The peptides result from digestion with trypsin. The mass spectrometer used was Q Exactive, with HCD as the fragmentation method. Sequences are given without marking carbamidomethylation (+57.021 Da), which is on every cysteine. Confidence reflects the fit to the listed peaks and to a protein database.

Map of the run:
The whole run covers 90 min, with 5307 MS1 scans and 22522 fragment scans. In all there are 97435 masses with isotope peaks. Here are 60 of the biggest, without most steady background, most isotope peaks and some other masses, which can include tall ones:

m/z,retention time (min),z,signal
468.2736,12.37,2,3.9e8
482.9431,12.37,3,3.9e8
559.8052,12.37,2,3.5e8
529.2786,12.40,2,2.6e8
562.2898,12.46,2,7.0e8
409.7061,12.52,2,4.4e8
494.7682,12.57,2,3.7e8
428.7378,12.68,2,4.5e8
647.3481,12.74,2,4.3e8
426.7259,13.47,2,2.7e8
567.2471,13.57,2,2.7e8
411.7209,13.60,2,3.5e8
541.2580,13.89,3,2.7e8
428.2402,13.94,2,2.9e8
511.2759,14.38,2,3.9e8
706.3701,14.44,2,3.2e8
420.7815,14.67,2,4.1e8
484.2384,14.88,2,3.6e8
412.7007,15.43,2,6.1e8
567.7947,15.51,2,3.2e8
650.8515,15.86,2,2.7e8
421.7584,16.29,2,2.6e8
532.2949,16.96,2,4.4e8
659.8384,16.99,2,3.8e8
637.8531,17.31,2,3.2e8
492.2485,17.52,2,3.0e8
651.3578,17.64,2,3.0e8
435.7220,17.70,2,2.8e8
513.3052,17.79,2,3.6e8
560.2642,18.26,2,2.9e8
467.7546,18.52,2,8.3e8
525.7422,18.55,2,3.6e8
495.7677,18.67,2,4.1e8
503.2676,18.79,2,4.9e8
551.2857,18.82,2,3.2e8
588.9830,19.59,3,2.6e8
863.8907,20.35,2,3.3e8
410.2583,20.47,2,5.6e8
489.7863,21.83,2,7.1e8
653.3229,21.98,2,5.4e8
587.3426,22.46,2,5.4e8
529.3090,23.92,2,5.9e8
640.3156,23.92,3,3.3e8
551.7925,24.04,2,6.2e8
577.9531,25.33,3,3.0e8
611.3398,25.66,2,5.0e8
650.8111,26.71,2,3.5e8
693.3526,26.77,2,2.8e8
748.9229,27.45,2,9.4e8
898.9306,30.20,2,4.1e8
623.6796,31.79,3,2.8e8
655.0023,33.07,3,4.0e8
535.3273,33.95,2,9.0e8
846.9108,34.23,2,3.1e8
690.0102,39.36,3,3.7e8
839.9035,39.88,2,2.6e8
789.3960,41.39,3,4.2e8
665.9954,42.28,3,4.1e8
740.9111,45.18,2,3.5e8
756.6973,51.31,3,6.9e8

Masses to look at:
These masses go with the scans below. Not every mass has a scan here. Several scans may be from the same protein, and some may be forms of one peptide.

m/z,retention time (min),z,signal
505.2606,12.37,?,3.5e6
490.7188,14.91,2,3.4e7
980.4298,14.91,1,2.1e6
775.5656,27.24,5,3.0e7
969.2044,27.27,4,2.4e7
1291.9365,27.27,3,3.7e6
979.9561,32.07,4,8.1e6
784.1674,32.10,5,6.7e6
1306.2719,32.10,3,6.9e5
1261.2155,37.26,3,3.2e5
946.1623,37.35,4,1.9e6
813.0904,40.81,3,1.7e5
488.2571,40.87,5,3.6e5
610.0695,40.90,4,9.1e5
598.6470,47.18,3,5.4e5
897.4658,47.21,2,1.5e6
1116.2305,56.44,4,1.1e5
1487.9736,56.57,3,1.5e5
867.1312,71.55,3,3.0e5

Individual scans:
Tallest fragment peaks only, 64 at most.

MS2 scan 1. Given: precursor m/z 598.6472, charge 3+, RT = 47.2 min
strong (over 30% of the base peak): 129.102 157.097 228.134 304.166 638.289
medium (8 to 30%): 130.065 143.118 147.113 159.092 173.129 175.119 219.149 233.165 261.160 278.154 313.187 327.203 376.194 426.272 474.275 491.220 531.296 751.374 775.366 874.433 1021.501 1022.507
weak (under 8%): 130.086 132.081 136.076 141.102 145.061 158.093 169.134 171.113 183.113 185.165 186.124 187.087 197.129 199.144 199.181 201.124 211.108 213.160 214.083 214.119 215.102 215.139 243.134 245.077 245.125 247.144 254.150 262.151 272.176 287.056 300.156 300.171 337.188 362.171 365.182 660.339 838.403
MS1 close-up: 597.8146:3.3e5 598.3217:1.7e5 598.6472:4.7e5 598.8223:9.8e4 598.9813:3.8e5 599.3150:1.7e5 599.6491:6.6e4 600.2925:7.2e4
Ion assignments: 158.093 -> y1-NH3 | 159.092 -> Imm-W | 175.119 -> y1 | 211.108 -> b2-NH3 | 228.134 -> b2 | 245.125 -> y2-NH3 | 262.151 -> y2 | 313.187 -> int NVV | 327.203 -> b3 | 376.194 -> y3 | 426.272 -> b4 | 491.220 -> y4 | 638.289 -> y5 | 751.374 -> y6 | 838.403 -> y7
Interpretation: INVVLWSGSSIFDNSR
How sure: 99%

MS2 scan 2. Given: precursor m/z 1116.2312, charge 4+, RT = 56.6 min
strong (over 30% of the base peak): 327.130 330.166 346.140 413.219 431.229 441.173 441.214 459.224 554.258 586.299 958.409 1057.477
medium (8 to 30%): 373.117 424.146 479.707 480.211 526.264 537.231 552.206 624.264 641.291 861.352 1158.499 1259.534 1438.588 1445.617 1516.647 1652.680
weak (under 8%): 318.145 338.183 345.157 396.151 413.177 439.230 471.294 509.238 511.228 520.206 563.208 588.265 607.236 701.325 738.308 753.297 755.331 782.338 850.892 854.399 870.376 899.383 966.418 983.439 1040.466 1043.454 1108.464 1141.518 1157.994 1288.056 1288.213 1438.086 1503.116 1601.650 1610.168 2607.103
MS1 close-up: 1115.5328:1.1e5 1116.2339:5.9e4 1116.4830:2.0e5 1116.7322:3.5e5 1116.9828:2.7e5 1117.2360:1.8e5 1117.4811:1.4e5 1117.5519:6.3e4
Ion assignments: 327.130 -> int PDN | 330.166 -> int SLE | 338.183 -> y2 | 345.157 -> b3-H2O | 346.140 -> b3-NH3 | 373.117 -> int PCD | 439.230 -> y3 | 441.173 -> int PDNN | 459.224 -> b4-NH3 | 479.707 -> y7^2 | 480.211 -> y7^2 isotope | 554.258 -> int PDNNI | 586.299 -> y4 | 588.265 -> b5-NH3 | 641.291 -> int PDNNIS | 701.325 -> y5 | 861.352 -> y6 | 958.409 -> y7 | 1057.477 -> y8 | 1108.464 -> y18^2 | 1141.518 -> b10-NH3 | 1157.994 -> y19^2 | 1158.499 -> y19^2 isotope | 1259.534 -> y10 | 1438.086 -> y24^2 | 1438.588 -> y24^2 isotope | 1445.617 -> y11 | 1516.647 -> y12 | 1652.680 -> y29^2
Interpretation: QFSLEPDNNISGGVEGEDCVVMESNTHAWSDVPCDFTYR
How sure: 90%

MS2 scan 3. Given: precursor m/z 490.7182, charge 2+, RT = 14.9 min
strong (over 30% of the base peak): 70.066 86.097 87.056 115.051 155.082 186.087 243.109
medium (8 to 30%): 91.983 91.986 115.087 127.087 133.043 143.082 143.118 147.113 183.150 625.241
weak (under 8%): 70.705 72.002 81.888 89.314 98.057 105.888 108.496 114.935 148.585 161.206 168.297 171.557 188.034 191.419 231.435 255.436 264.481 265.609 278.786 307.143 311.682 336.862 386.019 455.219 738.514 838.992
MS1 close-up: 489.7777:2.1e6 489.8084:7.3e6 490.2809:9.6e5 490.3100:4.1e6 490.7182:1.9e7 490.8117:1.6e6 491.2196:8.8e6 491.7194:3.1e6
Ion assignments: 86.097 -> Imm-L/I | 87.056 -> a1 | 115.051 -> b1 | 133.043 -> Imm-C(cam) | 147.113 -> y1 | 186.087 -> b2 | 243.109 -> b3 | 307.143 -> y2 | 625.241 -> y5
Interpretation: [+43.0058]-AAGLSACCK
How sure: 85%

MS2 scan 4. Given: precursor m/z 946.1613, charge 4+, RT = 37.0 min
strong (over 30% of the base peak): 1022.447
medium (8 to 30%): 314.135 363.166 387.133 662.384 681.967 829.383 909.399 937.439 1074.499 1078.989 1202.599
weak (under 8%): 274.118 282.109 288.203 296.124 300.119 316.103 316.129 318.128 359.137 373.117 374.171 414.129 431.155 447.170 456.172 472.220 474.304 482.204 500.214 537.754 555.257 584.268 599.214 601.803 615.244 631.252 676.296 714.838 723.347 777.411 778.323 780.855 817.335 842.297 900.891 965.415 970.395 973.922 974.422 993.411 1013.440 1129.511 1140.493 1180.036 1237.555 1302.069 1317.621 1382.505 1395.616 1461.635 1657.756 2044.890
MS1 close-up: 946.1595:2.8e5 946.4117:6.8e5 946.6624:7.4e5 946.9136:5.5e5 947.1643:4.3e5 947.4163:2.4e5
Ion assignments: 274.118 -> int SW | 288.203 -> y2 | 296.124 -> int PES-H2O | 314.135 -> int PES | 316.129 -> int WE | 318.128 -> int WM | 363.166 -> b3 | 373.117 -> int CPD | 374.171 -> int FPE | 387.133 -> int PEC | 431.155 -> int WED | 447.170 -> int MWE | 456.172 -> int PDQD | 474.304 -> y4 | 500.214 -> int PESW | 537.754 -> y9^2 | 584.268 -> int PDQDK | 599.214 -> int PECPD | 601.803 -> y10^2 | 631.252 -> int PESWM | 662.384 -> y6 | 676.296 -> b6 | 681.967 -> y17^3 | 723.347 -> y12^2 | 777.411 -> y7 | 780.855 -> y13^2 | 817.335 -> int PESWMW | 829.383 -> y14^2 | 900.891 -> y15-NH3^2 | 909.399 -> y15^2 | 937.439 -> y8 | 965.415 -> y16-NH3^2 | 973.922 -> y16^2 | 974.422 -> y16^2 isotope | 993.411 -> b8 | 1013.440 -> y17-H2O^2 | 1022.447 -> y17^2 | 1074.499 -> y9 | 1078.989 -> y18^2 | 1129.511 -> y19^2 | 1140.493 -> y28^3 | 1180.036 -> y20^2 | 1202.599 -> y10 | 1237.555 -> y21^2 | 1302.069 -> y22^2 | 1317.621 -> y11 | 1657.756 -> y14
Interpretation: SQFPESWMWEDTTLPECPDQDKHCDSTSVIR
How sure: 99%

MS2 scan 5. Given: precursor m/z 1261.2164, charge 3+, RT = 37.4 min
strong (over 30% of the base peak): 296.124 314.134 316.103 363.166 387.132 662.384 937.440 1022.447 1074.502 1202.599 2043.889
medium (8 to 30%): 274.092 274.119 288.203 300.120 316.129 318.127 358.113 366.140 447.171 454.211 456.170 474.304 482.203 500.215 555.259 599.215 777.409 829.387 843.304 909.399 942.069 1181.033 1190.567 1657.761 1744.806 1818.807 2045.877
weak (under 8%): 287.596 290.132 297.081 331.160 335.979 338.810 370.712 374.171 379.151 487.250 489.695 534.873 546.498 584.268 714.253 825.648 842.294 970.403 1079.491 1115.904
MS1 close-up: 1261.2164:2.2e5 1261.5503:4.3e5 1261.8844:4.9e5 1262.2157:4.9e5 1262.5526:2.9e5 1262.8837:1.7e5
The same neutral mass as scan 4, at another charge and at about the same time. The peaks in common include scan 4's y7, y8, y9, y10, y14, y14^2, y15^2 and y17^2.
Ion assignments: 274.119 -> int SW | 288.203 -> y2 | 290.132 -> int WM-CO | 296.124 -> int PES-H2O | 314.134 -> int PES | 316.129 -> int WE | 318.127 -> int WM | 363.166 -> b3 | 374.171 -> int FPE | 387.132 -> int PEC | 447.171 -> int MWE | 456.170 -> int PDQD | 474.304 -> y4 | 500.215 -> int PESW | 584.268 -> int PDQDK | 599.215 -> int PECPD | 662.384 -> y6 | 777.409 -> y7 | 829.387 -> y14^2 | 909.399 -> y15^2 | 937.440 -> y8 | 1022.447 -> y17^2 | 1074.502 -> y9 | 1202.599 -> y10 | 1657.761 -> y14 | 2043.889 -> y17
Interpretation: SQFPESWMWEDTTLPECPDQDKHCDSTSVIR
How sure: 90%

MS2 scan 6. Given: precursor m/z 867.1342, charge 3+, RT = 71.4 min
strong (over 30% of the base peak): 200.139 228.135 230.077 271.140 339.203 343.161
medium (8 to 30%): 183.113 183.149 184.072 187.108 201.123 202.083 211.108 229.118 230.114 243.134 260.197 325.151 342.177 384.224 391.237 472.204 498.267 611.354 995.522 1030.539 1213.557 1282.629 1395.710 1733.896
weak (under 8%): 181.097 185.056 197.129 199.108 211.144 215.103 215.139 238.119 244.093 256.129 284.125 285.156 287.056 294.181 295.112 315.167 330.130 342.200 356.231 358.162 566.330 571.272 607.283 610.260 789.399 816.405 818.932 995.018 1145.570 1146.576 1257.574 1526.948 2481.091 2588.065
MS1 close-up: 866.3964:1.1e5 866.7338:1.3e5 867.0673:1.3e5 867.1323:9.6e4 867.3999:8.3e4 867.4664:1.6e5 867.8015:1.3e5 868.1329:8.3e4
Ion assignments: 238.119 -> int GPT-H2O | 256.129 -> int GPT | 271.140 -> b2 | 285.156 -> int NLG | 339.203 -> int PIQ | 342.177 -> int NLN | 356.231 -> a3 | 384.224 -> b3 | 498.267 -> b4 | 611.354 -> b5 | 816.405 -> y6 | 818.932 -> y13^2 | 995.018 -> y17^2 | 1030.539 -> y8 | 1145.570 -> y9 | 1146.576 -> y9 isotope | 1282.629 -> y10 | 1395.710 -> y11 | 1733.896 -> y14
Interpretation: [+43.0058]-INLNLGPTPIQIHDLTYMFLSR
How sure: 80%

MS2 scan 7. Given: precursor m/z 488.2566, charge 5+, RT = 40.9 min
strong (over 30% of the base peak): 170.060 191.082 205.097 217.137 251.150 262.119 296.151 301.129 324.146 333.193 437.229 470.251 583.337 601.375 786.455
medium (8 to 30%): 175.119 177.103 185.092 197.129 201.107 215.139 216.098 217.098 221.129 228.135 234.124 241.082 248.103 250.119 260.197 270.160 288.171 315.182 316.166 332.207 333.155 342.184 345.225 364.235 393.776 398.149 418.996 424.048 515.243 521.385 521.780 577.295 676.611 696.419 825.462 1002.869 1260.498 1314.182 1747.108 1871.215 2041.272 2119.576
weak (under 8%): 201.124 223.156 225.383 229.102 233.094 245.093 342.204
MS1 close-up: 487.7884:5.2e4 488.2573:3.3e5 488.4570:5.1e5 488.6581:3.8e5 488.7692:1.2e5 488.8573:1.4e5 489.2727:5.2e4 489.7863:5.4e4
Ion assignments: 234.124 -> a2 | 245.093 -> b2-NH3 | 262.119 -> b2 | 315.182 -> y2-H2O | 316.166 -> y2-NH3 | 333.193 -> y2 | 342.184 -> b8^3 | 364.235 -> int LLH | 398.149 -> int HEM | 437.229 -> int IHW | 470.251 -> y3 | 577.295 -> b9^2 | 583.337 -> y4 | 696.419 -> y5 | 825.462 -> y6
Interpretation: FNYHVLLHEMISQEIIHWK
How sure: 90%

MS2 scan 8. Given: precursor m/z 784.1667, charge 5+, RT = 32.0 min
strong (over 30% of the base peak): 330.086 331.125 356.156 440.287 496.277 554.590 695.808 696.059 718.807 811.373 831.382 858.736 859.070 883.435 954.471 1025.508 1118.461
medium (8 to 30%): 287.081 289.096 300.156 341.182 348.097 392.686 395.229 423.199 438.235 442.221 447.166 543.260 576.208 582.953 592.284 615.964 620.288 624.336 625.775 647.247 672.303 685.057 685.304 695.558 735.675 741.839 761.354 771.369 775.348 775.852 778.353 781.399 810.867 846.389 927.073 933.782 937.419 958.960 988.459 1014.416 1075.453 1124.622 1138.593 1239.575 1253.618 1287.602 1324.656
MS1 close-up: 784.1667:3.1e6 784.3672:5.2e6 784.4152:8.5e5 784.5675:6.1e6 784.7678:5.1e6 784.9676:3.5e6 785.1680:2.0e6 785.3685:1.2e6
Ion assignments: 300.156 -> int VEA | 330.086 -> b3-H2O | 341.182 -> int KPD | 348.097 -> b3 | 392.686 -> y6^2 | 395.229 -> y3 | 423.199 -> int DVHA | 438.235 -> int KPDP | 442.221 -> y7^2 | 447.166 -> b4 | 496.277 -> y4 | 576.208 -> b5 | 624.336 -> y5 | 647.247 -> b6 | 672.303 -> b12^2 | 778.353 -> b14^2 | 858.736 -> y23^3 | 859.070 -> y23^3 isotope | 883.435 -> y7 | 927.073 -> b25^3 | 933.782 -> y25^3 | 954.471 -> y8 | 1025.508 -> y9 | 1118.461 -> b10 | 1138.593 -> y10 | 1253.618 -> y11 | 1287.602 -> y23^2 | 1324.656 -> y12
Interpretation: [+43.0058]-GSCVEAMKPDPKPDGLSEHYDVHADIAAVCQTFTK
How sure: 85%

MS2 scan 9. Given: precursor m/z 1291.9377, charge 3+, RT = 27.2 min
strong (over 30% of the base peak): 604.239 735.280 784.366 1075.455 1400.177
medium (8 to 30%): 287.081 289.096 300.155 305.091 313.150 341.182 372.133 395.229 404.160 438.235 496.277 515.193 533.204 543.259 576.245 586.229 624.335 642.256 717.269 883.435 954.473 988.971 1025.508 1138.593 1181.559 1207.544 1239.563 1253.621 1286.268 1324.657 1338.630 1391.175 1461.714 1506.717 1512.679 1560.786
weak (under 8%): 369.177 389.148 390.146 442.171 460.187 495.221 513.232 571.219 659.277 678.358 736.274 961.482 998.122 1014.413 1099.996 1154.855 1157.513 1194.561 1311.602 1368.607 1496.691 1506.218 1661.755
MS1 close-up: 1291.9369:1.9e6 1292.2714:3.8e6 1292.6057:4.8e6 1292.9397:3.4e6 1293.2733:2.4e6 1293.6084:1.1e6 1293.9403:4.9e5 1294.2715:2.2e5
Against scan 8, the neutral mass is about 43.01 Da lighter. Recurring here: scan 8's y4, y5, y7, y8, y9, y10, y11 and y12. Moved by the same mass: scan 8's b3 to 305.091, b4 to 404.160, b5 to 533.204, b6 to 604.239, b10 to 1075.455.
Ion assignments: 287.081 -> b3-H2O | 289.096 -> int CQ | 300.155 -> int VEA | 305.091 -> b3 | 341.182 -> int KPD | 372.133 -> int CQT-H2O | 389.148 -> int CVE | 390.146 -> int CQT | 395.229 -> y3 | 404.160 -> b4 | 438.235 -> int KPDP | 460.187 -> int CVEA | 496.277 -> y4 | 515.193 -> b5-H2O | 533.204 -> b5 | 576.245 -> a6 | 586.229 -> b6-H2O | 604.239 -> b6 | 624.335 -> y5 | 717.269 -> b7-H2O | 735.280 -> b7 | 784.366 -> y6 | 883.435 -> y7 | 954.473 -> y8 | 1025.508 -> y9 | 1075.455 -> b10 | 1099.996 -> b20^2 | 1138.593 -> y10 | 1157.513 -> b21^2 | 1181.559 -> y21^2 | 1253.621 -> y11 | 1286.268 -> precursor-NH3^3 | 1324.657 -> y12 | 1368.607 -> b25^2 | 1391.175 -> y25-H2O^2 | 1400.177 -> y25^2 | 1461.714 -> y13 | 1506.218 -> y27^2 | 1506.717 -> y27^2 isotope | 1512.679 -> b14 | 1560.786 -> y14
Interpretation: GSCVEAMKPDPKPDGLSEHYDVHADIAAVCQTFTK
How sure: 99%

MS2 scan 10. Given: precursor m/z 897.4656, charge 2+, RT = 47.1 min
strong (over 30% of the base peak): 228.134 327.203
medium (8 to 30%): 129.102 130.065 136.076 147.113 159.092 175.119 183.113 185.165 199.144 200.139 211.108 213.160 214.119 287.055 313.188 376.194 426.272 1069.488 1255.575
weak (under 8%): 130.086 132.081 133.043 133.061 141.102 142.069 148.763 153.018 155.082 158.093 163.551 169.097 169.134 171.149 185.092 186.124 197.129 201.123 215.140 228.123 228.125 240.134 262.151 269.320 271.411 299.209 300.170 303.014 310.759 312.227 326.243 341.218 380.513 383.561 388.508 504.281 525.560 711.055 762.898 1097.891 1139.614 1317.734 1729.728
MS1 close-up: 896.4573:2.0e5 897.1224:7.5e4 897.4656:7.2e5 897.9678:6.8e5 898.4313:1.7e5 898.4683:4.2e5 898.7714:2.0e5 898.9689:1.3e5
The same neutral mass as scan 1, in a different charge state and at about the same time. Recurring here: scan 1's b2, b3, b4, y1, y2 and y3.
Ion assignments: 158.093 -> y1-NH3 | 159.092 -> Imm-W | 171.149 -> int VV-CO | 175.119 -> y1 | 183.113 -> int SI-H2O | 185.165 -> int VL-CO | 186.124 -> int NV-CO | 199.144 -> int VV | 200.139 -> a2 | 201.123 -> int SI | 211.108 -> b2-NH3 | 213.160 -> int VL | 214.119 -> int NV | 228.134 -> b2 | 262.151 -> y2 | 299.209 -> a3 | 300.170 -> int LW | 312.227 -> int VVL | 313.188 -> int NVV | 327.203 -> b3 | 376.194 -> y3 | 426.272 -> b4 | 1069.488 -> y10 | 1139.614 -> b11-NH3 | 1255.575 -> y11
Interpretation: INVVLWSGSSIFDNSR
How sure: 99%

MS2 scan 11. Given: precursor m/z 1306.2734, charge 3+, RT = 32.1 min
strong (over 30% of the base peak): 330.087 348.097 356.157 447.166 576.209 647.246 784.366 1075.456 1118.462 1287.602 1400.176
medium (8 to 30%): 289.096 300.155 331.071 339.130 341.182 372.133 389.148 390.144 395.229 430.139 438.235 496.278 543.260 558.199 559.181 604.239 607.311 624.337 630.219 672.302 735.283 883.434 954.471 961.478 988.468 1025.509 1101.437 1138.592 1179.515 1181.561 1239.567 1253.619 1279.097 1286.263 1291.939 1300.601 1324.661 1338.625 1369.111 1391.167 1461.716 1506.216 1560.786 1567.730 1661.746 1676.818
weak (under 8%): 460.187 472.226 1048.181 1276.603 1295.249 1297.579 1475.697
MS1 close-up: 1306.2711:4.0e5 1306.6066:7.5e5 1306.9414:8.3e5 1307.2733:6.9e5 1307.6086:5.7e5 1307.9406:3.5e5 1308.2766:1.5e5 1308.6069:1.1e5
The same neutral mass as scan 8, in a different charge state and at about the same time. The peaks in common include that scan's y5, y7, y8, y9, y10, y11, y12 and y23^2.
Ion assignments: 289.096 -> int CQ | 300.155 -> int VEA | 330.087 -> b3-H2O | 341.182 -> int KPD | 348.097 -> b3 | 372.133 -> int CQT-H2O | 389.148 -> int CVE | 390.144 -> int CQT | 395.229 -> y3 | 438.235 -> int KPDP | 447.166 -> b4 | 460.187 -> int CVEA | 472.226 -> int MKPD | 496.278 -> y4 | 558.199 -> b5-H2O | 576.209 -> b5 | 607.311 -> y5-NH3 | 624.337 -> y5 | 647.246 -> b6 | 672.302 -> b12^2 | 784.366 -> y6 | 883.434 -> y7 | 954.471 -> y8 | 988.468 -> y17^2 | 1025.509 -> y9 | 1101.437 -> b10-NH3 | 1118.462 -> b10 | 1138.592 -> y10 | 1181.561 -> y21^2 | 1253.619 -> y11 | 1279.097 -> y23-NH3^2 | 1287.602 -> y23^2 | 1300.601 -> precursor-NH3^3 | 1324.661 -> y12 | 1391.167 -> y25-H2O^2 | 1400.176 -> y25^2 | 1461.716 -> y13 | 1506.216 -> y27^2 | 1560.786 -> y14
Interpretation: [+43.0058]-GSCVEAMKPDPKPDGLSEHYDVHADIAAVCQTFTK
How sure: 75%

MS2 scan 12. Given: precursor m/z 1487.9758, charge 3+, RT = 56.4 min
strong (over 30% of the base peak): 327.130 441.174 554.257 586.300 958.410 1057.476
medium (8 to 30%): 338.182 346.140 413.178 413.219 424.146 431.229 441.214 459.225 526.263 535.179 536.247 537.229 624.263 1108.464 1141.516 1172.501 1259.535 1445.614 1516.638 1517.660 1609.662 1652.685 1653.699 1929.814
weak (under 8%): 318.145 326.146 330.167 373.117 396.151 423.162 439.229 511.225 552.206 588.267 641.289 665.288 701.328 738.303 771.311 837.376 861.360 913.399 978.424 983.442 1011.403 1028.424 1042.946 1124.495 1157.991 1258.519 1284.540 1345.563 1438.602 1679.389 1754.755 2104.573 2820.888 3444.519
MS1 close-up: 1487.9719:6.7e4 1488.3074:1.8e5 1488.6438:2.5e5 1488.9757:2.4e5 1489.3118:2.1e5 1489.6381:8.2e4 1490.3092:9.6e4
Same neutral mass as scan 2, at another charge and at about the same time. Shared peaks include that scan's y7, y8, y10, y11, y12, y18^2, y19^2 and y29^2.
Ion assignments: 327.130 -> int PDN | 330.167 -> int SLE | 338.182 -> y2 | 346.140 -> b3-NH3 | 373.117 -> int PCD | 439.229 -> y3 | 441.174 -> int PDNN | 459.225 -> b4-NH3 | 554.257 -> int PDNNI | 586.300 -> y4 | 588.267 -> b5-NH3 | 641.289 -> int PDNNIS | 701.328 -> y5 | 861.360 -> y6 | 913.399 -> b8-H2O | 958.410 -> y7 | 978.424 -> y16^2 | 1028.424 -> b9-NH3 | 1042.946 -> y17^2 | 1057.476 -> y8 | 1108.464 -> y18^2 | 1141.516 -> b10-NH3 | 1157.991 -> y19^2 | 1172.501 -> y9 | 1259.535 -> y10 | 1445.614 -> y11 | 1516.638 -> y12 | 1652.685 -> y29^2 | 1653.699 -> y13 | 1754.755 -> y14 | 1929.814 -> b35-H2O^2
Interpretation: QFSLEPDNNISGGVEGEDCVVMESNTHAWSDVPCDFTYR
How sure: 90%

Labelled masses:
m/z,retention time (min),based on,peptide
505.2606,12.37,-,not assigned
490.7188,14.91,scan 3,[+43.0058]-AAGLSACCK
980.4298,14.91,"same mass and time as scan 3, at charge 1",[+43.0058]-AAGLSACCK
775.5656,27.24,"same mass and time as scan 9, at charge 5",GSCVEAMKPDPKPDGLSEHYDVHADIAAVCQTFTK
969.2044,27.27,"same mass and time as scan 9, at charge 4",GSCVEAMKPDPKPDGLSEHYDVHADIAAVCQTFTK
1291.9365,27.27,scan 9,GSCVEAMKPDPKPDGLSEHYDVHADIAAVCQTFTK
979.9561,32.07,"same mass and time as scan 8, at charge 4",[+43.0058]-GSCVEAMKPDPKPDGLSEHYDVHADIAAVCQTFTK
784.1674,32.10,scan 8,[+43.0058]-GSCVEAMKPDPKPDGLSEHYDVHADIAAVCQTFTK
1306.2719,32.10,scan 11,[+43.0058]-GSCVEAMKPDPKPDGLSEHYDVHADIAAVCQTFTK (uncertain)
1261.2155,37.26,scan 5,SQFPESWMWEDTTLPECPDQDKHCDSTSVIR
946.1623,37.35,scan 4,SQFPESWMWEDTTLPECPDQDKHCDSTSVIR
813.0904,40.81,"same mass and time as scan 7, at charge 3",FNYHVLLHEMISQEIIHWK
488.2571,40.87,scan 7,FNYHVLLHEMISQEIIHWK
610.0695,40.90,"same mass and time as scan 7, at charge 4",FNYHVLLHEMISQEIIHWK
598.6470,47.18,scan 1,INVVLWSGSSIFDNSR
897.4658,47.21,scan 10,INVVLWSGSSIFDNSR
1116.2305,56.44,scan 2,QFSLEPDNNISGGVEGEDCVVMESNTHAWSDVPCDFTYR
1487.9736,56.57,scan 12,QFSLEPDNNISGGVEGEDCVVMESNTHAWSDVPCDFTYR
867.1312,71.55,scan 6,[+43.0058]-INLNLGPTPIQIHDLTYMFLSR (uncertain)